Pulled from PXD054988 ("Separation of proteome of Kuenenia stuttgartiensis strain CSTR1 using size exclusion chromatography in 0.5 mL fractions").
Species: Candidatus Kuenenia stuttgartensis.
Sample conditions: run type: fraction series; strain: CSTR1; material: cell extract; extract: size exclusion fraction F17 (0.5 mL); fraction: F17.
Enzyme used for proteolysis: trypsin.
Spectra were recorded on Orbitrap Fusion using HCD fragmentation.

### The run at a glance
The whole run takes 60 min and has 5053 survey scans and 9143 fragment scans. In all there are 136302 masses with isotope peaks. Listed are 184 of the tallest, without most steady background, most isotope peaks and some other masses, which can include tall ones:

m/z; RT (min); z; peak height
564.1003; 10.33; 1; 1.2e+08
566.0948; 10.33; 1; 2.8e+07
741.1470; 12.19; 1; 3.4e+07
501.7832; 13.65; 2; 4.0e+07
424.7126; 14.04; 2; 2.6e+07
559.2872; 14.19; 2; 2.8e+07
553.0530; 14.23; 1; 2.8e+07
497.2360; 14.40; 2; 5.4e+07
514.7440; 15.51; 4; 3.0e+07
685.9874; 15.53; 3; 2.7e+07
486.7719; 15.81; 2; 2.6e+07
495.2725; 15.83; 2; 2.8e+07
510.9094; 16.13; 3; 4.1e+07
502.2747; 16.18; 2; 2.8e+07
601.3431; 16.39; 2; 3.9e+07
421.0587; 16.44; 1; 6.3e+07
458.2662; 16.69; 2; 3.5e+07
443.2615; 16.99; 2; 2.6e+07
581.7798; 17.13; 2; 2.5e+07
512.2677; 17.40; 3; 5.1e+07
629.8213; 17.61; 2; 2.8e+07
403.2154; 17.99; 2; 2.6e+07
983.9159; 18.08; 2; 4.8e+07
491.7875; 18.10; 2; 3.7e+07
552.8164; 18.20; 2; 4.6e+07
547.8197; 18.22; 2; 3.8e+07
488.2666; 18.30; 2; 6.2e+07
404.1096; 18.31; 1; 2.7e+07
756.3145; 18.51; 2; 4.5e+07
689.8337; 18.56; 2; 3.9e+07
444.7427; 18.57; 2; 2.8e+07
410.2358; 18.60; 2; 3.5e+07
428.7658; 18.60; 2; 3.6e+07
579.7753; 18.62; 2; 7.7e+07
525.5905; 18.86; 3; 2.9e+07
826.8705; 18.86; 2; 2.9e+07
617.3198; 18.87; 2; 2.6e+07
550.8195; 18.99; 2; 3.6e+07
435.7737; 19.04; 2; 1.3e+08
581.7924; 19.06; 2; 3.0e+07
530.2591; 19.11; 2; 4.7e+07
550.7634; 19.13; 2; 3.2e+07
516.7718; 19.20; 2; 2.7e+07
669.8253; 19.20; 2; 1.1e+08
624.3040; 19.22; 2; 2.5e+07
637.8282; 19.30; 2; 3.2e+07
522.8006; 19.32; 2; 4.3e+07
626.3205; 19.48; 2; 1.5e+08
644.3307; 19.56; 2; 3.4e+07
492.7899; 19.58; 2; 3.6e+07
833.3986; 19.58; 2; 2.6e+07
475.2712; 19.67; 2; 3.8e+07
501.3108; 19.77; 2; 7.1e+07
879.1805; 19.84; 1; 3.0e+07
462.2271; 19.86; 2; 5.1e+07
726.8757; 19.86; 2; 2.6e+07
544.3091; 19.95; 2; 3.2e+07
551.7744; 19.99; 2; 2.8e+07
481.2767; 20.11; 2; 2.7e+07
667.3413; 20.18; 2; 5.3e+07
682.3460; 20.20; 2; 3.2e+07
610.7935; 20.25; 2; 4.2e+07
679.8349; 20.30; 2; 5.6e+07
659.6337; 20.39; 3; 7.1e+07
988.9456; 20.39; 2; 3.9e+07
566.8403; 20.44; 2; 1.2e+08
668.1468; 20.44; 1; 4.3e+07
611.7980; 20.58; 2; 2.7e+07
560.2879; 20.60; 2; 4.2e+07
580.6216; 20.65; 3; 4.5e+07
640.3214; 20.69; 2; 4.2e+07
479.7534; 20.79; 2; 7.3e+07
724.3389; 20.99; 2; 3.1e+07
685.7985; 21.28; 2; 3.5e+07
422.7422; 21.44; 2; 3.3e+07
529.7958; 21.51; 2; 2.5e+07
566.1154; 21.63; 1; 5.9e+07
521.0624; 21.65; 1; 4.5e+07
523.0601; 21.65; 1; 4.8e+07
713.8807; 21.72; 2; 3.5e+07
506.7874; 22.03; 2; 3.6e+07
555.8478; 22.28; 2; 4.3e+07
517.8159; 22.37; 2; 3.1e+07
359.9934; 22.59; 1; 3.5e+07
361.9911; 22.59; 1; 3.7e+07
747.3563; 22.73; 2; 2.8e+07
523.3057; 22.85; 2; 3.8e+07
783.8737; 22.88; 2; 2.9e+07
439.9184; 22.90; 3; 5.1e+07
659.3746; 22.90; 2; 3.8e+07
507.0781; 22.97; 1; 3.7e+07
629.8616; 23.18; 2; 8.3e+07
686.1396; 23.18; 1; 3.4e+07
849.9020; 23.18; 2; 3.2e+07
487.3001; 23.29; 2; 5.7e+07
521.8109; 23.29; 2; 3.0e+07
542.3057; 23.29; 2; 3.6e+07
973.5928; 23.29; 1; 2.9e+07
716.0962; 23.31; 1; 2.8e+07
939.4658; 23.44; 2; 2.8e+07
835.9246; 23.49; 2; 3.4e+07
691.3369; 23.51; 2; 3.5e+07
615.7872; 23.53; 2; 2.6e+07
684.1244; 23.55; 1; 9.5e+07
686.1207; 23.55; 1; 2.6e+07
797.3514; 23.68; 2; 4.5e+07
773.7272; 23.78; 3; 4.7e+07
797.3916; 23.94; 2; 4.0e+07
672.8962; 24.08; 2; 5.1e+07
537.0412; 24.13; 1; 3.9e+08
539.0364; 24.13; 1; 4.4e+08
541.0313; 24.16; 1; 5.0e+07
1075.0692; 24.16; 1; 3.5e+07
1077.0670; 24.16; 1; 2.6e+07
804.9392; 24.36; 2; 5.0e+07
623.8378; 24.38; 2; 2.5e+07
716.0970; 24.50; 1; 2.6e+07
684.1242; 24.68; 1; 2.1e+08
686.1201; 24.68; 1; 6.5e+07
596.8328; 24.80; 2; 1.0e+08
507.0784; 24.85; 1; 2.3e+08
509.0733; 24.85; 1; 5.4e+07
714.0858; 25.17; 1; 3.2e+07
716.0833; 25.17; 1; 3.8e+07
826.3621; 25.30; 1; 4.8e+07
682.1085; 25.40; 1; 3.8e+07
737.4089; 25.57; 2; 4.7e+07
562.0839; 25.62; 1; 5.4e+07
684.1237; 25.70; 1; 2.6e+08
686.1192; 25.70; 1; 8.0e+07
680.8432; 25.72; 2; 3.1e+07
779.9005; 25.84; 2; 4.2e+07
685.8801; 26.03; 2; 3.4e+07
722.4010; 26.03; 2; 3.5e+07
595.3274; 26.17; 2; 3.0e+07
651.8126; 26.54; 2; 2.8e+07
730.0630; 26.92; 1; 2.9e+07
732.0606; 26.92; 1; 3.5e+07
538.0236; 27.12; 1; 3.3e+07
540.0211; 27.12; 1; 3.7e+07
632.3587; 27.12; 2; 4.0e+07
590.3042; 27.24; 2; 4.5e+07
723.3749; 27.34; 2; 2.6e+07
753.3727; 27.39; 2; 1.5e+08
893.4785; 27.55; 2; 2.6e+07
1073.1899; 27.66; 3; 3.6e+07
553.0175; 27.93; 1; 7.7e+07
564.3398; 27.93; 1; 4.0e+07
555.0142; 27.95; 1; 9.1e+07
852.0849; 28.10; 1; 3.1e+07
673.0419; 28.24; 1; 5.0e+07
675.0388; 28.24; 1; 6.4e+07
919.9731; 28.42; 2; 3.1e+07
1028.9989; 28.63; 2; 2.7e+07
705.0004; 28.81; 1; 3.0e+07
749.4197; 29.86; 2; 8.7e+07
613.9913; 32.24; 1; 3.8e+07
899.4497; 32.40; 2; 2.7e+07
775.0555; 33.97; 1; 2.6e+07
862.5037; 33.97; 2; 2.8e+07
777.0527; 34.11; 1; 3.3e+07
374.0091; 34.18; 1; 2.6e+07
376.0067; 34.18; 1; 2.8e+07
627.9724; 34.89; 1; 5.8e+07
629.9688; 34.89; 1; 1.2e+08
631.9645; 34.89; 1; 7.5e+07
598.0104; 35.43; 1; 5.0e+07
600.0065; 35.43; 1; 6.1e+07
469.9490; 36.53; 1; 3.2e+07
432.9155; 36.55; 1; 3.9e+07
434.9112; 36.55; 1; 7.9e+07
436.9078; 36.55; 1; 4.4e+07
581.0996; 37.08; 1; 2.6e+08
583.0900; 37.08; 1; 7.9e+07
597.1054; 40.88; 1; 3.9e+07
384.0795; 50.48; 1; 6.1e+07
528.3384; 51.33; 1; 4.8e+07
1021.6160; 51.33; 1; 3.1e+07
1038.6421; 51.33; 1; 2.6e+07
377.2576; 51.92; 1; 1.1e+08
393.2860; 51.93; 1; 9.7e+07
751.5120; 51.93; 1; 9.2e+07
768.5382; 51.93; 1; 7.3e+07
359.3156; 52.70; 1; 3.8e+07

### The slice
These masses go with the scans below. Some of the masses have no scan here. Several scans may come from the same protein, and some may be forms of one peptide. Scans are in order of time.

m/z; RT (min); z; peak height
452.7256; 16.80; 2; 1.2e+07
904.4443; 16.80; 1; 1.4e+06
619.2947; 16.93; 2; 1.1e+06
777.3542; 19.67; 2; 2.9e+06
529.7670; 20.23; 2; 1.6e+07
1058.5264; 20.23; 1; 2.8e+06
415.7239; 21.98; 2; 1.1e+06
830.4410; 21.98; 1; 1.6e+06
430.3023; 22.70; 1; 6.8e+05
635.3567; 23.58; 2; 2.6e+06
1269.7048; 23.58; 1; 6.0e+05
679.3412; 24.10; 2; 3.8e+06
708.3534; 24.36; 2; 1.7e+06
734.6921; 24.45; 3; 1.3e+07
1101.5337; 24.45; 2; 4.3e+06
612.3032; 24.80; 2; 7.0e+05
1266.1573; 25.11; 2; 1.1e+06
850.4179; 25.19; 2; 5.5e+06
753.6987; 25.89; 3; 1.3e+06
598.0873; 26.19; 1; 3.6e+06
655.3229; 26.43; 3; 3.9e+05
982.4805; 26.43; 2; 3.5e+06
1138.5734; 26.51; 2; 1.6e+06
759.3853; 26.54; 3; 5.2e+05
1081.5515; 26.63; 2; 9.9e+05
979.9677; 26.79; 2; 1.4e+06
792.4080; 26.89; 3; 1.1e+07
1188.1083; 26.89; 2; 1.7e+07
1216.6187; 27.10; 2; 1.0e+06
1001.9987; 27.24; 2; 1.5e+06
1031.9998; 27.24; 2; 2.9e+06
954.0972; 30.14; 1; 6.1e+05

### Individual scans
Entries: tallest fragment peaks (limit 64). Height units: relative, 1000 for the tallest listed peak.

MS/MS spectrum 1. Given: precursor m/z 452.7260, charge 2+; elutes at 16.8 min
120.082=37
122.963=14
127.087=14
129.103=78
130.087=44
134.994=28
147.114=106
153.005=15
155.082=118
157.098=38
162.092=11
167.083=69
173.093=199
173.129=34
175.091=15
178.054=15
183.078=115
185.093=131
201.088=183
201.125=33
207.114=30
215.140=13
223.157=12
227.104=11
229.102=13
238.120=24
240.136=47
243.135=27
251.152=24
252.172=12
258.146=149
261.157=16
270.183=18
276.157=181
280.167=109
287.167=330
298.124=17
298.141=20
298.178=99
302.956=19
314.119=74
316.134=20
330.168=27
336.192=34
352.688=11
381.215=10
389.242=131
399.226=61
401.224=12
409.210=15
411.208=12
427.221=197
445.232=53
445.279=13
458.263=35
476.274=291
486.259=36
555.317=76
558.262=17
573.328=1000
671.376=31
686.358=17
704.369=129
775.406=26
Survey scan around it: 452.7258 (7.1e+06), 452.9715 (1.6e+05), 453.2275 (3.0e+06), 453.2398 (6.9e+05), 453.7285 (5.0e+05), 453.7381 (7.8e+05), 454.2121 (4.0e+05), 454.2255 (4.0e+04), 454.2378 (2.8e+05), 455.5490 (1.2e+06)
Hits:
1) EAMPSIEK [firm, 99%]
Fragment assignments: 573.328 [y5], 287.167 [y5 2+], 476.274 [y4], 173.093 [a2], 427.221 [int(PSIE)], 201.088 [b2], 276.157 [y2], 258.146 [y2-H2O], 185.093 [int(PS)], 389.242 [y3], 704.369 [y6], 183.078 [b2-H2O], 280.167 [int(PSI-H2O)], 147.114 [y1], 298.178 [int(PSI)], 129.103 [y1-H2O], 555.317 [y5-H2O], 314.119 [b3-H2O], 167.083 [int(PS-H2O)], 130.087 [y1-NH3], 157.098 [int(PS-CO)], 458.263 [y4-H2O], 173.129 [int(SI-CO)], 201.125 [int(SI)], 330.168 [int(SIE)], 243.135 [int(IE)], 775.406 [y7], 316.134 [int(MPS)], 298.124 [int(MPS-H2O)], 686.358 [y6-H2O], 215.140 [int(IE-CO)], 229.102 [int(MP)], 352.688 [y6 2+]

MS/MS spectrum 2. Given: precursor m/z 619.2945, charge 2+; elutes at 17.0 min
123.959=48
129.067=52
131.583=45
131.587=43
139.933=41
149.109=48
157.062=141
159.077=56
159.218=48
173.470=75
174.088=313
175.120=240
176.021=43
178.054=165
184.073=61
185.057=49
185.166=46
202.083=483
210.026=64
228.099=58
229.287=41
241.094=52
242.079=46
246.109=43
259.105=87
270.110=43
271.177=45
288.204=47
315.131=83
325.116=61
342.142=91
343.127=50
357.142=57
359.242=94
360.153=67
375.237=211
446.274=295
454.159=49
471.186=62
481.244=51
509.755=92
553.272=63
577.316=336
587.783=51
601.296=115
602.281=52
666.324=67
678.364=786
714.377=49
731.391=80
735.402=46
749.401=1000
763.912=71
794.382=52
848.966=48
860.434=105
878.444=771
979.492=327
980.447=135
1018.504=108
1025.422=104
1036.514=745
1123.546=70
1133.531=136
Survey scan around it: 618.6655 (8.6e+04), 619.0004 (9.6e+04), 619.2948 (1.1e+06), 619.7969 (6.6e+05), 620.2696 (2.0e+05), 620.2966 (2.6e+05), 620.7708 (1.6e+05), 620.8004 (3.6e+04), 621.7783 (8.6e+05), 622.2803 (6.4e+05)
Hits:
1) NSGTEATMSAIR [firm, 99%]
Fragment assignments: 749.401 [y7], 678.364 [y6], 878.444 [y8], 1036.514 [y10], 202.083 [b2], 577.316 [y5], 979.492 [y9], 174.088 [a2], 446.274 [y4], 175.120 [y1], 1018.504 [y10-H2O], 860.434 [y8-H2O], 359.242 [y3], 509.755 [y10-H2O 2+], 342.142 [b4-H2O], 259.105 [b3], 731.391 [y7-H2O], 1123.546 [y11], 360.153 [b4], 553.272 [y11-H2O 2+], 471.186 [b5-H2O], 184.073 [b2-H2O], 228.099 [int(SGT-H2O)], 159.077 [int(GT)], 241.094 [b3-H2O], 481.244 [y9-H2O 2+], 343.127 [b4-NH3], 185.057 [b2-NH3], 288.204 [y2], 242.079 [b3-NH3], 271.177 [y2-NH3], 246.109 [int(SGT)]

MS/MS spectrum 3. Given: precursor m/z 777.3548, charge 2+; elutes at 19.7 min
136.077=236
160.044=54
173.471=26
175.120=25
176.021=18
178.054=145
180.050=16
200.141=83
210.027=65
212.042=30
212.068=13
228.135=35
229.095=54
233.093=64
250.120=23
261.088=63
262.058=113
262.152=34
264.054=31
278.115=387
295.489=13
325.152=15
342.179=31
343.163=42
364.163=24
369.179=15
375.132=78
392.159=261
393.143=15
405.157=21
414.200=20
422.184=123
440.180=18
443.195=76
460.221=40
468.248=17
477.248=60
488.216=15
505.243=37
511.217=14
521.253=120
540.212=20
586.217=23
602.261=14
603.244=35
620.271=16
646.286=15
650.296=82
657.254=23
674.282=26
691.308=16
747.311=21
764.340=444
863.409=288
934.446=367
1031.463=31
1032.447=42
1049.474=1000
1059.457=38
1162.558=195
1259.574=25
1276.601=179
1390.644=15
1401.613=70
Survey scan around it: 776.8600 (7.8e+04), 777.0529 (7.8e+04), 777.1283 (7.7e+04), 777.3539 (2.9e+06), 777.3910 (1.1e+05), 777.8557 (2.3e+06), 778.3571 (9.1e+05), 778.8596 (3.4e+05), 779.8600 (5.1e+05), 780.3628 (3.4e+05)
Hits:
1) YNNIDAVNEVC[+57.0215]SR [firm, 99%]
Fragment assignments: 1049.474 [y9], 764.340 [y6], 278.115 [b2], 934.446 [y8], 863.409 [y7], 392.159 [b3], 136.077 [imm(Y)], 1162.558 [y10], 1276.601 [y11], 422.184 [y3], 521.253 [y4], 200.141 [int(NI-CO)], 650.296 [y5], 375.132 [b3-NH3], 261.088 [b2-NH3], 477.248 [a4], 229.095 [int(NN)], 343.163 [int(NID)], 1032.447 [y9-NH3], 505.243 [b4], 603.244 [b5-NH3], 228.135 [int(NI)], 262.152 [y2], 1031.463 [y9-H2O], 342.179 [int(NNI)], 674.282 [b6-NH3], 1259.574 [y11-NH3], 175.120 [y1], 364.163 [a3], 250.120 [a2], 747.311 [y6-NH3], 405.157 [y3-NH3], 414.200 [int(NIDA)], 620.271 [b5], 691.308 [b6], 488.216 [b4-NH3], 1390.644 [y12], 602.261 [b5-H2O]

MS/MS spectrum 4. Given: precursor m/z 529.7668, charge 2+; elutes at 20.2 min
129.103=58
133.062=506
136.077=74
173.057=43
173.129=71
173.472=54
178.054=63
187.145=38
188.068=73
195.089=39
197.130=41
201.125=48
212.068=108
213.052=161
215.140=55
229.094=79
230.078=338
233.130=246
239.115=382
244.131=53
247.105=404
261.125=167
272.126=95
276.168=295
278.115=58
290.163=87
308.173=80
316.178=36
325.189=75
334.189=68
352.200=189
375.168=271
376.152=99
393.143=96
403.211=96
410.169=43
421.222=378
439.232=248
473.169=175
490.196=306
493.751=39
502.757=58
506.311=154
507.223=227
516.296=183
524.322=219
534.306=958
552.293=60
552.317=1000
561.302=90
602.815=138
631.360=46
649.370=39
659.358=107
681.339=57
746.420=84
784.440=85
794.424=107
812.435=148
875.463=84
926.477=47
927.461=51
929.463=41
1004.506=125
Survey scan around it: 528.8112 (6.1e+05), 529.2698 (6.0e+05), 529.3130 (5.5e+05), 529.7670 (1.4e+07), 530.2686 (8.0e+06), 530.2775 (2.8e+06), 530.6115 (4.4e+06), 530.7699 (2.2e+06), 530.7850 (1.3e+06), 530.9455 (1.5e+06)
Hits:
1) HTISLPYNN [firm, 99%]
Fragment assignments: 552.317 [b5], 534.306 [b5-H2O], 133.062 [y1], 247.105 [y2], 239.115 [b2], 421.222 [b4-H2O], 230.078 [y2-NH3], 490.196 [y4-NH3], 375.168 [int(PYN)], 439.232 [b4], 233.130 [int(PY-CO)], 507.223 [y4], 524.322 [a5], 352.200 [b3], 261.125 [int(PY)], 812.435 [b7], 794.424 [b7-H2O], 393.143 [y3-NH3], 784.440 [a7], 229.094 [y2-H2O], 325.189 [b6 2+], 136.077 [imm(Y)], 173.129 [int(IS-CO)], 334.189 [b3-H2O], 278.115 [int(YN)], 215.140 [int(TI)], 201.125 [int(IS)], 926.477 [b8], 631.360 [b6-H2O], 410.169 [y3], 197.130 [int(TI-H2O)], 649.370 [b6], 187.145 [int(TI-CO)]

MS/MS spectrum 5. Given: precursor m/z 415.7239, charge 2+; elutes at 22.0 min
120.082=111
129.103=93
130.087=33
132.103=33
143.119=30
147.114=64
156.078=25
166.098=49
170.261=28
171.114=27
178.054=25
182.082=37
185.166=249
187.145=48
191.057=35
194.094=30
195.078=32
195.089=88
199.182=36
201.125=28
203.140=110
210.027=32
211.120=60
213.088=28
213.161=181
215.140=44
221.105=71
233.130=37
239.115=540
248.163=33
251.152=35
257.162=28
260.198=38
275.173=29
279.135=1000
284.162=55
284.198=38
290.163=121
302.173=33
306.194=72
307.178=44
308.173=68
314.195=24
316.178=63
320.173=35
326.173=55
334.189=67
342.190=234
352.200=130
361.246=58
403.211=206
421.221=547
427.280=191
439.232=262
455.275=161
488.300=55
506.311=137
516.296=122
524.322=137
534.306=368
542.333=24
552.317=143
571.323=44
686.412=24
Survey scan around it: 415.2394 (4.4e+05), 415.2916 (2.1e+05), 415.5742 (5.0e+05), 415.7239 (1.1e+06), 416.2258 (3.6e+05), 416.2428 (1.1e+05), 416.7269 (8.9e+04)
Relative to scan 4, the neutral mass is about 228.09 Da lighter. The peaks in common include that scan's b2, b3, b4 and b5. Shifted by that mass: scan 4's y3 to 182.082 (y1 here), y4 to 279.135 (y2 here).
Hits:
1) HTISLPY [good, 95%]
Fragment assignments: 279.135 [y2], 421.221 [b4-H2O], 239.115 [b2], 534.306 [b5-H2O], 439.232 [b4], 552.317 [b5], 524.322 [a5], 352.200 [b3], 221.105 [b2-H2O], 334.189 [b3-H2O], 211.120 [a2], 284.162 [int(TIS-H2O)], 187.145 [int(TI-CO)], 215.140 [int(TI)], 182.082 [y1], 302.173 [int(TIS)], 201.125 [int(IS)]

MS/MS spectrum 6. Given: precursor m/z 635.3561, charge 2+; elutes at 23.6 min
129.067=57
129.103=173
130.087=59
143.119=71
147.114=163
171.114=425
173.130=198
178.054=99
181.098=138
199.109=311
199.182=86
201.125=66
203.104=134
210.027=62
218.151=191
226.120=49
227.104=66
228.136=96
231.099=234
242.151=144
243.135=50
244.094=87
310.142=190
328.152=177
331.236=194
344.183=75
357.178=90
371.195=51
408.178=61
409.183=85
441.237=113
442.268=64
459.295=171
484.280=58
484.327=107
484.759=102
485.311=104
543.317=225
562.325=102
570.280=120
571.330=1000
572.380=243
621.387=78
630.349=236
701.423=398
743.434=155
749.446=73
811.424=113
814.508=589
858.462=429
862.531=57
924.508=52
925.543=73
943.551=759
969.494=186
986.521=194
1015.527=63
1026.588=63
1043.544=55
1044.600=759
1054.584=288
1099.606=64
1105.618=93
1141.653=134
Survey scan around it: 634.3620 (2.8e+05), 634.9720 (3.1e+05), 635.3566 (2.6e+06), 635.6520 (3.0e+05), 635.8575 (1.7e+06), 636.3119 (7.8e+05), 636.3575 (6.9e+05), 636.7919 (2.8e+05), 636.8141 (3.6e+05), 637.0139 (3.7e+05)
Hits:
1) GAPTELEIQLAK [firm, 99%]
Fragment assignments: 571.330 [y10 2+], 1044.600 [y9], 943.551 [y8], 814.508 [y7], 171.114 [int(PT-CO)], 701.423 [y6], 199.109 [int(PT)], 572.380 [y5], 231.099 [int(TE)], 331.236 [y3], 218.151 [y2], 310.142 [int(PTE-H2O)], 328.152 [int(PTE)], 129.103 [y1-H2O], 459.295 [y4], 147.114 [y1], 242.151 [int(IQ)], 181.098 [int(PT-H2O)], 1141.653 [y10], 203.104 [int(TE-CO)], 570.280 [int(PTELE)], 811.424 [b8], 441.237 [int(PTEL)], 562.325 [y10-H2O 2+], 344.183 [int(TEL)], 925.543 [y8-H2O], 201.125 [y2-NH3], 442.268 [y4-NH3], 1026.588 [y9-H2O], 130.087 [y1-NH3], 484.280 [int(LEIQ)], 129.067 [b2], 371.195 [int(EIQ)], 243.135 [int(EL)], 226.120 [b3]

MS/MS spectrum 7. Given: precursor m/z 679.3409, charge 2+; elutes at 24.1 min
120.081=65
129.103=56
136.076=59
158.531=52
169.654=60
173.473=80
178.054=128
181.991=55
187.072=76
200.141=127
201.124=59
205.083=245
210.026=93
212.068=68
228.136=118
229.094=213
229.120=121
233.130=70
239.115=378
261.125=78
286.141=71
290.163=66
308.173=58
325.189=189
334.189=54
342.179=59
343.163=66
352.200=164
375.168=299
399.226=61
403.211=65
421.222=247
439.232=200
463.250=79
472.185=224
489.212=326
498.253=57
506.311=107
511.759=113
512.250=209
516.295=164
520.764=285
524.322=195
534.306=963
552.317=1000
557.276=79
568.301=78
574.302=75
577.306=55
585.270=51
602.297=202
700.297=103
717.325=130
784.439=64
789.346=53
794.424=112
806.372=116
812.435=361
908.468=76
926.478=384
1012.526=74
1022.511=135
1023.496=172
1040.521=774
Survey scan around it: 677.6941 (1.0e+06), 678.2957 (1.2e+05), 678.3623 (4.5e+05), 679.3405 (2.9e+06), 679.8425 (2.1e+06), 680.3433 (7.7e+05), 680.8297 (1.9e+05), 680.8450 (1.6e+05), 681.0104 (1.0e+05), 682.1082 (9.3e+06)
Relative to scan 4, the neutral mass is about 299.15 Da heavier. The peaks in common include scan 4's b2, b3, b4, b5, b6 2+, b7 and b8. Shifted by that mass: that scan's y4 to 806.372 (y7 here).
Hits:
1) HTISLPYNNIDA [firm, 99%]
Fragment assignments: 552.317 [b5], 534.306 [b5-H2O], 1040.521 [b9], 926.478 [b8], 239.115 [b2], 812.435 [b7], 489.212 [int(PYNN)], 375.168 [int(PYN)], 520.764 [b9 2+], 421.222 [b4-H2O], 205.083 [y2], 229.094 [int(NN)], 512.250 [b9-NH3 2+], 602.297 [int(PYNNI)], 439.232 [b4], 524.322 [a5], 325.189 [b6 2+], 1023.496 [b9-NH3], 352.200 [b3], 1022.511 [b9-H2O], 717.325 [int(PYNNID)], 200.141 [int(NI-CO)], 229.120 [int(ID)], 228.136 [int(NI)], 806.372 [y7], 511.759 [b9-H2O 2+], 794.424 [b7-H2O], 261.125 [int(PY)], 568.301 [b10-H2O 2+], 187.072 [y2-H2O], 908.468 [b8-H2O], 1012.526 [a9], 233.130 [int(PY-CO)], 343.163 [int(NID)], 784.439 [a7], 342.179 [int(NNI)], 136.076 [imm(Y)], 201.124 [int(IS)], 577.306 [b10 2+], 334.189 [b3-H2O], 789.346 [y7-NH3]

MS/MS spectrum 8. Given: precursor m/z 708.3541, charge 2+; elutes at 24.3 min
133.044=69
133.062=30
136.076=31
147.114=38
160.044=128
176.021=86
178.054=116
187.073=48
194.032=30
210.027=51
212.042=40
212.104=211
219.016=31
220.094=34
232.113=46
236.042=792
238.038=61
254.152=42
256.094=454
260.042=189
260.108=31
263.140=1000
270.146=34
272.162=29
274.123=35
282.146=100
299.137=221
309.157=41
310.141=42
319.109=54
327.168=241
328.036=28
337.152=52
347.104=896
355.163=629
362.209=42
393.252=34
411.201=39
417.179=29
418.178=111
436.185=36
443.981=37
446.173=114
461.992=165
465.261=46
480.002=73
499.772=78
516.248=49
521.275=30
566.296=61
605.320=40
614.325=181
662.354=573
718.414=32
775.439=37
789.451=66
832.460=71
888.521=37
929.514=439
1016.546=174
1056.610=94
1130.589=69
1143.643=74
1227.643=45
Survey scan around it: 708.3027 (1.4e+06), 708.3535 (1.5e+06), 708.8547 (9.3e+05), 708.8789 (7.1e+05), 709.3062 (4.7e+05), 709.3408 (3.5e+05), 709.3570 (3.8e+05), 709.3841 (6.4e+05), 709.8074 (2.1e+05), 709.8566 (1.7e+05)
Hits:
1) GMPNSPGIPGDFVK [firm, 99%]
Fragment assignments: 662.354 [y6], 929.514 [y9], 299.137 [int(PNS)], 614.325 [y12 2+], 1016.546 [y10], 499.772 [y10-H2O 2+], 832.460 [y8], 1130.589 [y11], 566.296 [int(PNSPGI)], 516.248 [int(PGDFV)], 465.261 [y9 2+], 1227.643 [y12], 605.320 [y12-H2O 2+], 147.114 [y1], 775.439 [y7], 393.252 [y3], 417.179 [int(PGDF)]

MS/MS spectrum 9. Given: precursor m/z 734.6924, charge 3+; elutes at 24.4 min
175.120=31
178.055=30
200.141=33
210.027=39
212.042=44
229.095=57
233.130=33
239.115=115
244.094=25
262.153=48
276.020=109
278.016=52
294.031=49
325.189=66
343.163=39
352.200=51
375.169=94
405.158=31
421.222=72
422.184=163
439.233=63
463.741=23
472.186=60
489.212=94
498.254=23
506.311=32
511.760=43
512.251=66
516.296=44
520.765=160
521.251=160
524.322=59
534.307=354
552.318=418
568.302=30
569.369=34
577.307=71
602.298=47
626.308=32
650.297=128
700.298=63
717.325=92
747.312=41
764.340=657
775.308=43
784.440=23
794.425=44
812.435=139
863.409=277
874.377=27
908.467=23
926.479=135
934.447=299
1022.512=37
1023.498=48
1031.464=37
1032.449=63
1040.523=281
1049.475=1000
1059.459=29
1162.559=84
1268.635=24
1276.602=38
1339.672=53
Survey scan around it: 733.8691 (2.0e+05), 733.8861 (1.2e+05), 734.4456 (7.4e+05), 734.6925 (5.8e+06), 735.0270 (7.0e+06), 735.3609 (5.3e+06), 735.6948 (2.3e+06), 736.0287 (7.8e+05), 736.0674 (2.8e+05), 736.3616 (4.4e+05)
Compared with scan 3, the neutral mass is about 648.36 Da heavier. The peaks in common include that scan's y4, y5, y6, y7, y8, y9, y10 and y11. Shifted by that mass: that scan's b2 to 926.479 (b8 here), b3 to 1040.523 (b9 here), b5 to 1268.635 (b11 here), b6 to 1339.672 (b12 here).
Hits:
1) HTISLPYNNIDAVNEVC[+57.0215]SR [firm, 99%]
Fragment assignments: 1049.475 [y9], 764.340 [y6], 552.318 [b5], 534.307 [b5-H2O], 934.447 [y8], 1040.523 [b9], 863.409 [y7], 422.184 [y3], 520.765 [b9 2+], 521.251 [y4], 812.435 [b7], 926.479 [b8], 650.297 [y5], 239.115 [b2], 375.169 [int(PYN)], 489.212 [int(PYNN)], 717.325 [int(PYNNID)], 1162.559 [y10], 421.222 [b4-H2O], 577.307 [b10 2+], 325.189 [b6 2+], 512.251 [b9-NH3 2+], 1032.449 [y9-NH3], 439.233 [b4], 524.322 [a5], 229.095 [int(NN)], 1339.672 [b12], 352.200 [b3], 1023.498 [b9-NH3], 262.153 [y2], 602.298 [int(PYNNI)], 794.425 [b7-H2O], 511.760 [b9-H2O 2+], 747.312 [y6-NH3], 343.163 [int(NID)], 1276.602 [y11], 1031.464 [y9-H2O], 1022.512 [b9-H2O], 626.308 [b11-NH3 2+], 405.158 [y3-NH3], 175.120 [y1], 568.302 [b10-H2O 2+], 244.094 [int(NE)], 1268.635 [b11], 463.741 [b8 2+], 908.467 [b8-H2O], 784.440 [a7]

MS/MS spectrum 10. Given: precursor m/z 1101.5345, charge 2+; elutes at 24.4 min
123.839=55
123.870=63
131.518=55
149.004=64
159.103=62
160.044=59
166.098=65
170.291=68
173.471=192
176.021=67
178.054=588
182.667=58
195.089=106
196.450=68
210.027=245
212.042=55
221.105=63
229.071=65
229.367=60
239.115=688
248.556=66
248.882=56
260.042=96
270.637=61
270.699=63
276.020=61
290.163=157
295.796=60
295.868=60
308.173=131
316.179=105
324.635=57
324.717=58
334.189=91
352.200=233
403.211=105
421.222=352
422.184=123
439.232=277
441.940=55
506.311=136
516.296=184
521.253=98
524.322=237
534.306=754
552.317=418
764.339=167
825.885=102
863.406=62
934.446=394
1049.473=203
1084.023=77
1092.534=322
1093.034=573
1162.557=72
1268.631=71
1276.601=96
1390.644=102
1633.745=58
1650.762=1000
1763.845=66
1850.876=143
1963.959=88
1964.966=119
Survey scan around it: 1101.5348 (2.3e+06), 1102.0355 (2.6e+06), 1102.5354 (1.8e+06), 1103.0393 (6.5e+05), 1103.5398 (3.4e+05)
The same neutral mass as scan 9, in a different charge state and at about the same time. Shared peaks include that scan's y3, y4, y6, y7, y8, y9, y10 and y11.
Hits:
1) HTISLPYNNIDAVNEVC[+57.0215]SR [firm, 99%]
Fragment assignments: 1650.762 [y14], 534.306 [b5-H2O], 239.115 [b2], 1093.034 [precursor-NH3 2+], 552.317 [b5], 934.446 [y8], 421.222 [b4-H2O], 1092.534 [precursor-H2O 2+], 439.232 [b4], 524.322 [a5], 352.200 [b3], 1049.473 [y9], 764.339 [y6], 1850.876 [y16], 422.184 [y3], 1964.966 [y17 isotope], 825.885 [y14 2+], 1390.644 [y12], 521.253 [y4], 1276.601 [y11], 334.189 [b3-H2O], 1963.959 [y17], 1162.557 [y10], 1268.631 [b11], 1763.845 [y15], 221.105 [b2-H2O], 863.406 [y7], 1633.745 [y14-NH3]

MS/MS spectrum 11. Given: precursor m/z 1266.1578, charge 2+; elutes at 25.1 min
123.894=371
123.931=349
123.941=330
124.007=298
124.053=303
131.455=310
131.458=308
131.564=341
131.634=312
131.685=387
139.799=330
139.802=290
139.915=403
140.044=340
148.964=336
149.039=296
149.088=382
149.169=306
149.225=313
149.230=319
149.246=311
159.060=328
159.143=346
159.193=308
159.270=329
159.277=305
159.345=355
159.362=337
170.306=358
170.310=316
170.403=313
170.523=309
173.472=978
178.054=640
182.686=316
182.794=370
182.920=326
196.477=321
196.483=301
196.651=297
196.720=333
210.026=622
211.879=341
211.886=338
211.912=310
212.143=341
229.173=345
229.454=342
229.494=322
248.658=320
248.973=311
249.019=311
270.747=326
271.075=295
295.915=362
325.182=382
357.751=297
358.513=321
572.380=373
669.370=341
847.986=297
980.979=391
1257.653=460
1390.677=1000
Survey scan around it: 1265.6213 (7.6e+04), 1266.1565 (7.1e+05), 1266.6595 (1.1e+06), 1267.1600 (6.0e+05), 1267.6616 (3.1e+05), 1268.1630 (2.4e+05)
Hits:
1) RVNEAVANGTSYGAPTELEIQLAK [tentative, 60%]
Fragment assignments: 1390.677 [b14], 1257.653 [precursor-NH3 2+], 572.380 [y5], 669.370 [b6]

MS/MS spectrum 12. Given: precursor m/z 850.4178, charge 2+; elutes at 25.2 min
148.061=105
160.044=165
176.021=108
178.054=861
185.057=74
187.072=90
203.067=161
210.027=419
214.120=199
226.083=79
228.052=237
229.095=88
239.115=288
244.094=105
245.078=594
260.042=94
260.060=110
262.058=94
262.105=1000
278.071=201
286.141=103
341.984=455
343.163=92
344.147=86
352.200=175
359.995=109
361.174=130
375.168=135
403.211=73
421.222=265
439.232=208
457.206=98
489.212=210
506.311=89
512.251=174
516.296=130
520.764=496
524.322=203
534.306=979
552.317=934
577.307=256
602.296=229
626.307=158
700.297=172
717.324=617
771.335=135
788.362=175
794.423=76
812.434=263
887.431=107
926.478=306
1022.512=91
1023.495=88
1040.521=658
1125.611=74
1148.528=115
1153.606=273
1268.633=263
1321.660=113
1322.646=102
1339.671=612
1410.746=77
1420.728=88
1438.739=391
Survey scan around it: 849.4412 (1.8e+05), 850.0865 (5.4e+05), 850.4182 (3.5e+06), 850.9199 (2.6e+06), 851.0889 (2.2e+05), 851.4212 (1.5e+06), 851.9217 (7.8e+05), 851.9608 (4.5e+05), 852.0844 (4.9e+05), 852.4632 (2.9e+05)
Against scan 7, this peptide measures about 342.15 Da heavier. Recurring here: scan 7's b3, b4, b5, b7, b8, b9, b9 2+ and b10 2+. Moved by the same mass: scan 7's y7 to 1148.528 (y10 here).
Hits:
1) HTISLPYNNIDAVNE [firm, 99%]
Fragment assignments: 262.105 [y2], 534.306 [b5-H2O], 552.317 [b5], 1040.521 [b9], 717.324 [int(PYNNID)], 1339.671 [b12], 245.078 [y2-NH3], 520.764 [b9 2+], 1438.739 [b13], 926.478 [b8], 239.115 [b2], 1153.606 [b10], 421.222 [b4-H2O], 812.434 [b7], 1268.633 [b11], 577.307 [b10 2+], 602.296 [int(PYNNI)], 489.212 [int(PYNN)], 439.232 [b4], 524.322 [a5], 214.120 [int(VN)], 352.200 [b3], 512.251 [b9-NH3 2+], 626.307 [b11-NH3 2+], 375.168 [int(PYN)], 361.174 [y3], 1148.528 [y10], 1321.660 [b12-H2O], 148.061 [y1], 244.094 [y2-H2O], 286.141 [int(DAV)], 1322.646 [b12-NH3], 457.206 [int(NNID)], 343.163 [y3-H2O], 1022.512 [b9-H2O], 187.072 [int(DA)], 229.095 [int(NN)], 1023.495 [b9-NH3], 1420.728 [b13-H2O], 344.147 [y3-NH3], 1410.746 [a13], 794.423 [b7-H2O], 1125.611 [a10]

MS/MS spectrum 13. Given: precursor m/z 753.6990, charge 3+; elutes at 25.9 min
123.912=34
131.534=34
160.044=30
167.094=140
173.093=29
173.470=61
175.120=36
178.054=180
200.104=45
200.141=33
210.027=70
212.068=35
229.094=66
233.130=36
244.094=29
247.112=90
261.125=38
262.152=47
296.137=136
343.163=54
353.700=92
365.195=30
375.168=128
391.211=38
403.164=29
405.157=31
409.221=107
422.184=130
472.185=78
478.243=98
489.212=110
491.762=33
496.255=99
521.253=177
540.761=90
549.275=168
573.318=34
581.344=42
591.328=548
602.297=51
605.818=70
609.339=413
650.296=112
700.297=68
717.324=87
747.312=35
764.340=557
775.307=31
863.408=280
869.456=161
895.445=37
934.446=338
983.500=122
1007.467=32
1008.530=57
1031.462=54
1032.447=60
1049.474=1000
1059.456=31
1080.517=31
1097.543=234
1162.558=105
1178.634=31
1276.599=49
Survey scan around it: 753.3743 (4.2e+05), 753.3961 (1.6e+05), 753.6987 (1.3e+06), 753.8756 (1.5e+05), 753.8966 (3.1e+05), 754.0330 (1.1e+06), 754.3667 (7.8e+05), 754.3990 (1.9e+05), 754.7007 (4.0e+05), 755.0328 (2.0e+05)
Hits:
1) H[+57.0215]TISLPYNNIDAVNEVC[+57.0215]SR [tentative, 40%]
2) [+57.0215]-HTISLPYNNIDAVNEVC[+57.0215]SR [speculative, 30%]
Same sequence; the site is what is uncertain.
Fragment assignments (top candidate): 1049.474 [y9], 764.340 [y6], 591.328 [b5-H2O], 609.339 [b5], 934.446 [y8], 863.408 [y7], 1097.543 [b9], 521.253 [y4], 549.275 [b9 2+], 869.456 [b7], 167.094 [a1], 296.137 [b2], 422.184 [y3], 375.168 [int(PYN)], 983.500 [b8], 650.296 [y5], 489.212 [int(PYNN)], 409.221 [b3], 1162.558 [y10], 496.255 [b4], 478.243 [b4-H2O], 353.700 [b6 2+], 540.761 [b9-NH3 2+], 717.324 [int(PYNNID)], 605.818 [b10 2+], 229.094 [int(NN)], 1032.447 [y9-NH3], 343.163 [int(NID)], 1031.462 [y9-H2O], 602.297 [int(PYNNI)], 1276.599 [y11], 262.152 [y2], 581.344 [a5], 391.211 [b3-H2O], 261.125 [int(PY)], 233.130 [int(PY-CO)], 175.120 [y1], 747.312 [y6-NH3], 405.157 [y3-NH3], 1080.517 [b9-NH3], 244.094 [int(NE)]

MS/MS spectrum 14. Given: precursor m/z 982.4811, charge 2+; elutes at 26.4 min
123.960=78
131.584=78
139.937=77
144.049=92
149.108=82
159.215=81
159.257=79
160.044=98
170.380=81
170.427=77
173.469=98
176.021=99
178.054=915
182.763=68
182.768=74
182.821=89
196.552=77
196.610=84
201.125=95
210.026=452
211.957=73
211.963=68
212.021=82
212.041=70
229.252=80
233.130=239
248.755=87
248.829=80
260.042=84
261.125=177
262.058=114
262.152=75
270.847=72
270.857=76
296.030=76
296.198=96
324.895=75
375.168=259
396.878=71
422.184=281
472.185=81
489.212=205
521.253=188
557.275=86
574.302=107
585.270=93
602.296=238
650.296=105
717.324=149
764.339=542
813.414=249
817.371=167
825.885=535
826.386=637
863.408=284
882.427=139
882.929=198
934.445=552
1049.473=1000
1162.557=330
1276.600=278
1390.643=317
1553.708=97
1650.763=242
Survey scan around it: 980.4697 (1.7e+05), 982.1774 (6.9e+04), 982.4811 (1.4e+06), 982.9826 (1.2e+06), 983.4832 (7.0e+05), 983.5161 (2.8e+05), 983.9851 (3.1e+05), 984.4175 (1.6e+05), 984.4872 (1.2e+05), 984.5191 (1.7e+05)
Relative to scan 10, the neutral mass is about 238.11 Da lighter. The peaks in common include scan 10's y7, y8, y9, y10, y11, y12, y14 and y14 2+. Shifted by that mass: scan 10's b4 to 201.125 (b2 here).
Hits:
1) ISLPYNNIDAVNEVC[+57.0215]SR [firm, 99%]
Fragment assignments: 1049.473 [y9], 826.386 [y14 2+ isotope], 934.445 [y8], 764.339 [y6], 825.885 [y14 2+], 1162.557 [y10], 1390.643 [y12], 863.408 [y7], 422.184 [y3], 1276.600 [y11], 375.168 [int(PYN)], 1650.763 [y14], 233.130 [int(PY-CO)], 602.296 [int(PYNNI)], 489.212 [int(PYNN)], 882.929 [y15 2+ isotope], 521.253 [y4], 261.125 [int(PY)], 817.371 [y14-NH3 2+], 717.324 [int(PYNNID)], 882.427 [y15 2+], 650.296 [y5], 1553.708 [y13], 296.198 [b3-H2O], 201.125 [b2], 262.152 [y2]

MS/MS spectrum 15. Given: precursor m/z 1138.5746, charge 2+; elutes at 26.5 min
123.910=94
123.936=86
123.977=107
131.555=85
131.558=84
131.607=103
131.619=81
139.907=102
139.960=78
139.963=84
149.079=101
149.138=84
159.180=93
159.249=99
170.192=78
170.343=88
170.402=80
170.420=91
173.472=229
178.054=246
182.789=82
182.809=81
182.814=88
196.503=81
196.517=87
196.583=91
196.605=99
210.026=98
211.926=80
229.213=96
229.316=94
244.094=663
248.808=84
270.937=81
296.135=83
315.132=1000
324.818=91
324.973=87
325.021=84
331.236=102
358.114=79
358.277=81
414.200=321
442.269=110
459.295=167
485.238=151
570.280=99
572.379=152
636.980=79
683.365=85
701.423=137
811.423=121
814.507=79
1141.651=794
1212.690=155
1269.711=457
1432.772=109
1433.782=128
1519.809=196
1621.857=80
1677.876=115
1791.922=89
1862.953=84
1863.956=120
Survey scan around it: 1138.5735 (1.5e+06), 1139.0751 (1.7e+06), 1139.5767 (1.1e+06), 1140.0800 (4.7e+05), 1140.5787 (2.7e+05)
Against scan 6, the neutral mass is about 1006.44 Da heavier. Recurring here: scan 6's y3, y4, y5, y6, y7 and y10.
Hits:
1) NEAVANGTSYGAPTELEIQLAK [firm, 99%]
Fragment assignments: 315.132 [b3], 1141.651 [y10], 244.094 [b2], 1269.711 [y12], 414.200 [b4], 1519.809 [y14], 459.295 [y4], 1212.690 [y11], 572.379 [y5], 485.238 [b5], 701.423 [y6], 1433.782 [y13 isotope], 1863.956 [y18 isotope], 1677.876 [y16], 442.269 [y4-NH3], 1432.772 [y13], 331.236 [y3], 570.280 [int(PTELE)], 1791.922 [y17], 683.365 [int(PTELEI)], 1862.953 [y18], 814.507 [y7]

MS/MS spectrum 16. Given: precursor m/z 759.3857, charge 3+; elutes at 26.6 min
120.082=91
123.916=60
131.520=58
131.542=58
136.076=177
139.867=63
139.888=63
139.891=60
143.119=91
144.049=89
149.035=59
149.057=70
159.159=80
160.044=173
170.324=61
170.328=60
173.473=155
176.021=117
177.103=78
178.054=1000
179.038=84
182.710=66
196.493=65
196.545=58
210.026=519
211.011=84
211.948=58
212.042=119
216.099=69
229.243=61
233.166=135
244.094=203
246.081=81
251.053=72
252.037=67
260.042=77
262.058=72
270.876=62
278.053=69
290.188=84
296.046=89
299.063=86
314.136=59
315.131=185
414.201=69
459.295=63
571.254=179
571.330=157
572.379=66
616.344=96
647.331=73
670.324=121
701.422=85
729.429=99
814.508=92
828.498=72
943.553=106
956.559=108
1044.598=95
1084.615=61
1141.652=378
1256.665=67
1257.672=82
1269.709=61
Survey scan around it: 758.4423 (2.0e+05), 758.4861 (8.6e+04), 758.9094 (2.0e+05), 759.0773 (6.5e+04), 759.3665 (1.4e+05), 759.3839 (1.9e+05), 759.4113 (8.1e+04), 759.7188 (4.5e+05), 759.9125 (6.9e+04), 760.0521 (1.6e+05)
Same neutral mass as scan 15, in a different charge state and at about the same time. The peaks in common include scan 15's b3, b4, y4, y5, y6, y7, y10 and y12.
Hits:
1) NEAVANGTSYGAPTELEIQLAK [firm, 99%]
Fragment assignments: 1141.652 [y10], 244.094 [b2], 315.131 [b3], 136.076 [imm(Y)], 571.330 [y10 2+], 943.553 [y8], 1044.598 [y9], 814.508 [y7], 701.422 [y6], 216.099 [a2], 414.201 [b4], 572.379 [y5], 459.295 [y4], 1269.709 [y12]

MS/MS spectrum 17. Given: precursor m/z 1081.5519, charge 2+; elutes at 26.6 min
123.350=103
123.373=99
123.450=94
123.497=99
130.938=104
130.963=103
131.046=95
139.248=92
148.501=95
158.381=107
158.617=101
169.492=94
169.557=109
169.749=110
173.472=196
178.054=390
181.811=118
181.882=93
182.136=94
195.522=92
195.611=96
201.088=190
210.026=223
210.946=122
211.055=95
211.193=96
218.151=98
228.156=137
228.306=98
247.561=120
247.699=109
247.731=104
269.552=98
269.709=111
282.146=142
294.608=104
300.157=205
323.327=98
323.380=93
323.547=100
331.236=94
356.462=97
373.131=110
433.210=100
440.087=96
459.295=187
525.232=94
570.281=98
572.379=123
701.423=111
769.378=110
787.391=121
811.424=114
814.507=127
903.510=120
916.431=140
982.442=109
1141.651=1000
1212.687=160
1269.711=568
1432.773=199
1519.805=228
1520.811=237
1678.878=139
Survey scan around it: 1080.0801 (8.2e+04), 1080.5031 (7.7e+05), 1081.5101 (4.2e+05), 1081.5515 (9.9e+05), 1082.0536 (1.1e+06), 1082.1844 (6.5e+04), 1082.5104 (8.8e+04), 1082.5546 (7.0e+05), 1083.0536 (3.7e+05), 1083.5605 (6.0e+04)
Relative to scan 15, the neutral mass is about 114.05 Da lighter. Shared peaks include that scan's y5, y6, y7, y10, y11, y12, y13 and y14. Shifted by that mass: scan 15's b3 to 201.088 (b2 here), b4 to 300.157 (b3 here).
Hits:
1) EAVANGTSYGAPTELEIQLAK [firm, 99%]
Fragment assignments: 1141.651 [y10], 1269.711 [y12], 1520.811 [y14 isotope], 1519.805 [y14], 300.157 [b3], 1432.773 [y13], 201.088 [b2], 459.295 [y4], 1212.687 [y11], 282.146 [b3-H2O], 814.507 [y7], 572.379 [y5], 701.423 [y6], 570.281 [int(PTELE)], 218.151 [y2], 331.236 [y3], 525.232 [b6-NH3]

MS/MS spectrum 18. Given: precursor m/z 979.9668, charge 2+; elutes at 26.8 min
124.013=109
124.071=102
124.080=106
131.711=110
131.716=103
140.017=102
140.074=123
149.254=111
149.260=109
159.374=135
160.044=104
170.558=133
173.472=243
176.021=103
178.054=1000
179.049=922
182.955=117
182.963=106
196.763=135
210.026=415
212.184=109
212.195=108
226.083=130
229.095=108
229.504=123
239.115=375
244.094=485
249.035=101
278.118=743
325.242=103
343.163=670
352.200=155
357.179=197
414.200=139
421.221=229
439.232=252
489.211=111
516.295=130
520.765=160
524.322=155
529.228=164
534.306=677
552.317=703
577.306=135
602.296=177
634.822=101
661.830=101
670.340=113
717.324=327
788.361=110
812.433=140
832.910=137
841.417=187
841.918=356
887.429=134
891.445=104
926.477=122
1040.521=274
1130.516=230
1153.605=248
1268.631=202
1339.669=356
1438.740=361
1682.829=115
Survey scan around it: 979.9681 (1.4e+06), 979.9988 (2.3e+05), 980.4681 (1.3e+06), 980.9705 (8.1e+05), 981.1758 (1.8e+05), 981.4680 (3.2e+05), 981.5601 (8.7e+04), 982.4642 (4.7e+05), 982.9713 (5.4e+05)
Relative to scan 10, the neutral mass is about 243.14 Da lighter. The peaks in common include that scan's b2, b3, b4, b5 and b11. Moved by the same mass: that scan's y3 to 179.049 (y1 here), y4 to 278.118 (y2 here).
Hits:
1) HTISLPYNNIDAVNEVC[+57.0215] [firm, 99%]
Fragment assignments: 179.049 [y1], 278.118 [y2], 552.317 [b5], 534.306 [b5-H2O], 343.163 [int(NID)], 244.094 [int(NE)], 239.115 [b2], 1438.740 [b13], 841.918 [b15 2+ isotope], 1339.669 [b12], 717.324 [int(PYNNID)], 1040.521 [b9], 439.232 [b4], 1153.605 [b10], 421.221 [b4-H2O], 1268.631 [b11], 841.417 [b15 2+], 602.296 [int(PYNNI)], 520.765 [b9 2+], 352.200 [b3], 524.322 [a5], 812.433 [b7], 414.200 [int(NIDA)], 832.910 [b15-NH3 2+], 577.306 [b10 2+], 226.083 [int(NE-H2O)], 926.477 [b8], 670.340 [b12 2+], 489.211 [int(PYNN)], 229.095 [int(NN)], 634.822 [b11 2+], 661.830 [b12-NH3 2+]

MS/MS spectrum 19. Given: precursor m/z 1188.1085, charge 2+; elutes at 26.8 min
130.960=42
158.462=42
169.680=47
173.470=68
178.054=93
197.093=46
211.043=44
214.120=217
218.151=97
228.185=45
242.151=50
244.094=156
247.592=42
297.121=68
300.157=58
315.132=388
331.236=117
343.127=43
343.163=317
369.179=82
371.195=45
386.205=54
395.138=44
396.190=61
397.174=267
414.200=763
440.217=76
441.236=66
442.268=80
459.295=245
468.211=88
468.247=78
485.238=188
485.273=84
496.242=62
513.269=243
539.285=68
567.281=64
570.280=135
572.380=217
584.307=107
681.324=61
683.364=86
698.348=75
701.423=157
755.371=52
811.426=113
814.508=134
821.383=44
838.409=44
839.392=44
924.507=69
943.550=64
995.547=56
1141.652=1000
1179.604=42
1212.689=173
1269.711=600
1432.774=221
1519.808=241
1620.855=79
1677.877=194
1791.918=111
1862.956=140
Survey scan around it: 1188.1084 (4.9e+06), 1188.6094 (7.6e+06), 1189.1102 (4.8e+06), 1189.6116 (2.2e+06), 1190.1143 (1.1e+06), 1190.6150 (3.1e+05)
Compared with scan 16, the neutral mass is about 99.07 Da heavier. The peaks in common include that scan's y4, y5, y6, y7, y8, y10 and y12. Shifted by that mass: scan 16's b2 to 343.163 (b3 here), b3 to 414.200 (b4 here), b4 to 513.269 (b5 here).
Hits:
1) VNEAVANGTSYGAPTELEIQLAK [firm, 98%]
Fragment assignments: 1141.652 [y10], 414.200 [b4], 1269.711 [y12], 315.132 [int(NEA)], 343.163 [b3], 397.174 [b4-NH3], 459.295 [y4], 513.269 [b5], 1519.808 [y14], 1432.774 [y13], 214.120 [b2], 572.380 [y5], 1677.877 [y16], 1212.689 [y11], 701.423 [y6], 244.094 [int(NE)], 1862.956 [y18], 570.280 [int(PTELE)], 814.508 [y7], 331.236 [y3], 1791.918 [y17], 584.307 [b6], 218.151 [y2], 683.364 [int(PTELEI)], 485.273 [a5], 442.268 [y4-NH3], 1620.855 [y15], 698.348 [b7], 297.121 [int(NEA-H2O)], 441.236 [int(PTEL)], 567.281 [b6-NH3], 943.550 [y8], 496.242 [b5-NH3], 396.190 [b4-H2O], 681.324 [b7-NH3], 300.157 [int(EAV)], 386.205 [a4], 755.371 [b8], 242.151 [int(IQ)], 197.093 [b2-NH3], 371.195 [int(EIQ)], 838.409 [b9-H2O], 839.392 [b9-NH3], 1179.604 [precursor-NH3 2+]

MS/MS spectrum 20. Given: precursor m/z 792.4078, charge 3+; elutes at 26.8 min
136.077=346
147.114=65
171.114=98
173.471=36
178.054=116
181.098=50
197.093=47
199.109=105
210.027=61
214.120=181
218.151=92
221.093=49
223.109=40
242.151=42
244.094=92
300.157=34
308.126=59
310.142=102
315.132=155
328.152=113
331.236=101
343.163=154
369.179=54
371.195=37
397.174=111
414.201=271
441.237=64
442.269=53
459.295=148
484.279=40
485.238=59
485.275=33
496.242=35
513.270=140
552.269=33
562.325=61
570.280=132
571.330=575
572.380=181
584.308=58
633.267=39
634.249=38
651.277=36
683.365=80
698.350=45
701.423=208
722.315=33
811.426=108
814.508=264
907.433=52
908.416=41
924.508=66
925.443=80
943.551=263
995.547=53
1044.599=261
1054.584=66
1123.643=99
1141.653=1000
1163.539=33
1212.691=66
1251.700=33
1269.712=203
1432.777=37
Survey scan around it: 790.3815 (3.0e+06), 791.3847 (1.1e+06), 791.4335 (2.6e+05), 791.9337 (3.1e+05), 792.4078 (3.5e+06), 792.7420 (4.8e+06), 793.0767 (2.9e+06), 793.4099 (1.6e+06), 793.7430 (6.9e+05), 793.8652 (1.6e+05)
The same neutral mass as scan 19, at another charge and at about the same time. Shared peaks include scan 19's y5, y6, y7, y8, y10, y11, y12 and y13.
Hits:
1) VNEAVANGTSYGAPTELEIQLAK [firm, 99%]
Fragment assignments: 1141.653 [y10], 571.330 [y10 2+], 136.077 [imm(Y)], 414.201 [b4], 814.508 [y7], 943.551 [y8], 1044.599 [y9], 701.423 [y6], 1269.712 [y12], 572.380 [y5], 214.120 [b2], 315.132 [int(NEA)], 343.163 [b3], 459.295 [y4], 513.270 [b5], 570.280 [int(PTELE)], 328.152 [int(PTE)], 397.174 [b4-NH3], 199.109 [int(PT)], 310.142 [int(PTE-H2O)], 331.236 [y3], 1123.643 [y10-H2O], 171.114 [int(AV)], 244.094 [int(NE)], 218.151 [y2], 925.443 [b10-H2O], 683.365 [int(PTELEI)], 1212.691 [y11], 147.114 [y1], 441.237 [int(PTEL)], 562.325 [y10-H2O 2+], 308.126 [int(SYG)], 584.308 [b6], 442.269 [y4-NH3], 181.098 [int(PT-H2O)], 221.093 [int(YG)], 197.093 [b2-NH3], 698.350 [b7], 242.151 [int(IQ)], 484.279 [int(LEIQ)], 371.195 [int(EIQ)], 1432.777 [y13], 496.242 [b5-NH3], 300.157 [int(EAV)], 485.275 [a5], 1163.539 [b12], 1251.700 [y12-H2O]

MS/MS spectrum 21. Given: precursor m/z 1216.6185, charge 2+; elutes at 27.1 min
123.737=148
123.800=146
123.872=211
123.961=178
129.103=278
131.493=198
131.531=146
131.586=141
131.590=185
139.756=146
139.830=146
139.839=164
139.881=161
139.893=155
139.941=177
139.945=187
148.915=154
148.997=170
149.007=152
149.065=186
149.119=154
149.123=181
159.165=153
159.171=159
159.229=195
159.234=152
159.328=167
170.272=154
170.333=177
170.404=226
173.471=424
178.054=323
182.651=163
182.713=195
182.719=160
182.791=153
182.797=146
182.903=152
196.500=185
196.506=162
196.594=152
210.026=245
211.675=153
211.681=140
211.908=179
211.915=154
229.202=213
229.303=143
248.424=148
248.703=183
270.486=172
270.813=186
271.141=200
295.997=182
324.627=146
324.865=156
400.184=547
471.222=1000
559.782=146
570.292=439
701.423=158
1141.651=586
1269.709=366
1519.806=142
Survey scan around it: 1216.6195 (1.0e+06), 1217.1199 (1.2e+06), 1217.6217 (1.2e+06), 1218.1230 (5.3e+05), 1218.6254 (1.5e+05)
Hits:
1) [+57.0215]-VNEAVANGTSYGAPTELEIQLAK [tentative, 40%]
Fragment assignments: 471.222 [b4], 1141.651 [y10], 400.184 [b3], 570.292 [b5], 1269.709 [y12], 129.103 [a1], 271.141 [b2], 701.423 [y6], 1519.806 [y14]

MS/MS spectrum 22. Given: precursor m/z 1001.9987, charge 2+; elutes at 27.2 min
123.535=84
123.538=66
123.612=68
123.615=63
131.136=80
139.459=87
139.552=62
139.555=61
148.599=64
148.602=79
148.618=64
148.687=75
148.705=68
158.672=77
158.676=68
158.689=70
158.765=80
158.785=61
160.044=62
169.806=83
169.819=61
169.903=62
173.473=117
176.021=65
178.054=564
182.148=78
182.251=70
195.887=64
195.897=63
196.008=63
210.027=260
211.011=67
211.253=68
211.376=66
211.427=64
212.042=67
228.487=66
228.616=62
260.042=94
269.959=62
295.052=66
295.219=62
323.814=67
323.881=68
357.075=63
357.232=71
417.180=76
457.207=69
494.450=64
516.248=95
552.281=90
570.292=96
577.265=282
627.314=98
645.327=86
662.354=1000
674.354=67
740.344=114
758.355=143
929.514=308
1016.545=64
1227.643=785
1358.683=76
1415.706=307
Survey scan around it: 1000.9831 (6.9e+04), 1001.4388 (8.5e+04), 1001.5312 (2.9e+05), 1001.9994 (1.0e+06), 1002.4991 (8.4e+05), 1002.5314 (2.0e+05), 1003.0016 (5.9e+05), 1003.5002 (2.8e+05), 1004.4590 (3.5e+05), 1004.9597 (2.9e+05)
Compared with scan 8, this peptide measures about 587.29 Da heavier. The peaks in common include that scan's y6, y9, y10 and y12.
Hits:
1) GSGATTLGMPNSPGIPGDFVK [good, 90%]
Fragment assignments: 662.354 [y6], 1227.643 [y12], 929.514 [y9], 1415.706 [y14], 758.355 [b9-H2O], 627.314 [b8-H2O], 570.292 [b7-H2O], 516.248 [int(PGDFV)], 645.327 [b8], 417.180 [int(PGDF)], 1358.683 [y13], 457.207 [b6-H2O], 1016.545 [y10]

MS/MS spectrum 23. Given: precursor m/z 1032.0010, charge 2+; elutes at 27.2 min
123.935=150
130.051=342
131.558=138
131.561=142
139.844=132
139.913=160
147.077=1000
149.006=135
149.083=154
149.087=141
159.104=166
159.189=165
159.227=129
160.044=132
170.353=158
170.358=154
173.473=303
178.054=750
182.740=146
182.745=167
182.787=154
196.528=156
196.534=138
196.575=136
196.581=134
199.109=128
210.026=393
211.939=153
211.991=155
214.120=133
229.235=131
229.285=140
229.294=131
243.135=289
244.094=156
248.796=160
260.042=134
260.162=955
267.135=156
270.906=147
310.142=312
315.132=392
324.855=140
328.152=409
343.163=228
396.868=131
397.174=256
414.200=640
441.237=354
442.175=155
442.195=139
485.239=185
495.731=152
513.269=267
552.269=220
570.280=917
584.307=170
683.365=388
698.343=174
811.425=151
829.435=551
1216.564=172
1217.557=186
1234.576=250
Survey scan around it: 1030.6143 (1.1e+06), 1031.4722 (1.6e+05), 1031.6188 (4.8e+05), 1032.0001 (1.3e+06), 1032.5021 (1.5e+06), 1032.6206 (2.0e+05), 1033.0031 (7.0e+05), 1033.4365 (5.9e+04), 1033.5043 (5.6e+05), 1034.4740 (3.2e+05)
Against scan 20, the neutral mass is about 312.21 Da lighter. Shared peaks include scan 20's b2, b3, b4, b5 and b6. Moved by the same mass: that scan's y4 to 147.077 (y1 here), y5 to 260.162 (y2 here), y10 to 829.435 (y7 here).
Hits:
1) VNEAVANGTSYGAPTELEIQ [good, 90%]
Fragment assignments: 147.077 [y1], 260.162 [y2], 570.280 [int(PTELE)], 414.200 [b4], 829.435 [y7], 328.152 [int(PTE)], 315.132 [int(NEA)], 683.365 [int(PTELEI)], 441.237 [int(PTEL)], 130.051 [y1-NH3], 310.142 [int(PTE-H2O)], 243.135 [y2-NH3], 513.269 [b5], 397.174 [b4-NH3], 1234.576 [b13], 343.163 [b3], 1217.557 [b13-NH3], 1216.564 [b13-H2O], 584.307 [b6], 811.425 [y7-H2O], 214.120 [b2]

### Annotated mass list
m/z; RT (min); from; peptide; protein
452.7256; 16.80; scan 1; EAMPSIEK; hemL
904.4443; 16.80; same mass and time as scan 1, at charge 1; EAMPSIEK; hemL
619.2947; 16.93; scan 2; NSGTEATMSAIR; hemL
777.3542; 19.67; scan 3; YNNIDAVNEVC[+57.0215]SR; hemL
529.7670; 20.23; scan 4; HTISLPYNN; hemL
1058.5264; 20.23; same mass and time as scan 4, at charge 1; HTISLPYNN; hemL
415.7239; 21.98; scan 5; HTISLPY; hemL
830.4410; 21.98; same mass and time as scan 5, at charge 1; HTISLPY; hemL
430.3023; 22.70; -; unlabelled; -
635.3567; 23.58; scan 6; GAPTELEIQLAK; hemL
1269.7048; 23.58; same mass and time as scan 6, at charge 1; GAPTELEIQLAK; hemL
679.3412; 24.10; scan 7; HTISLPYNNIDA; hemL
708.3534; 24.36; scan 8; GMPNSPGIPGDFVK; hemL
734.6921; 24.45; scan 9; HTISLPYNNIDAVNEVC[+57.0215]SR; hemL
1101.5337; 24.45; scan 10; HTISLPYNNIDAVNEVC[+57.0215]SR; hemL
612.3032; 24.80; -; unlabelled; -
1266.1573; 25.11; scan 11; RVNEAVANGTSYGAPTELEIQLAK (uncertain); hemL, if the peptide is right
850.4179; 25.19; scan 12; HTISLPYNNIDAVNE; hemL
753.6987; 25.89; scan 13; H[+57.0215]TISLPYNNIDAVNEVC[+57.0215]SR (only a guess); hemL, if the peptide is right
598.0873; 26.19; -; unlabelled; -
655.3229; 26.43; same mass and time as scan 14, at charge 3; ISLPYNNIDAVNEVC[+57.0215]SR; hemL
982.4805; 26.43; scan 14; ISLPYNNIDAVNEVC[+57.0215]SR; hemL
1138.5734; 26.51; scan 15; NEAVANGTSYGAPTELEIQLAK; hemL
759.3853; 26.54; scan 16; NEAVANGTSYGAPTELEIQLAK; hemL
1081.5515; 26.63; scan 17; EAVANGTSYGAPTELEIQLAK; hemL
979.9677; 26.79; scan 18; HTISLPYNNIDAVNEVC[+57.0215]; hemL
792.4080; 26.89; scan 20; VNEAVANGTSYGAPTELEIQLAK; hemL
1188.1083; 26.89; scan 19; VNEAVANGTSYGAPTELEIQLAK; hemL
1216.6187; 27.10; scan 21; [+57.0215]-VNEAVANGTSYGAPTELEIQLAK (only a guess); hemL, if the peptide is right
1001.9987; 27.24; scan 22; GSGATTLGMPNSPGIPGDFVK; hemL
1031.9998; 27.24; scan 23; VNEAVANGTSYGAPTELEIQ; hemL
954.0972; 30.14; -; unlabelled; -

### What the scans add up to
- Scans 1, 2, 3, 4, 5, 6, 7, 8, 9, 10, 12, 14, 15, 16, 17, 18, 19, 20, 22 and 23: 17 peptides of Glutamate-1-semialdehyde 2,1-aminomutase (hemL, Q1Q3G1, Kuenenia stuttgartiensis). These scans cover residues 104-126, 130-137, 142-153 and 183-222 of its 454 residues. Scans 11, 13 and 21 may belong here too.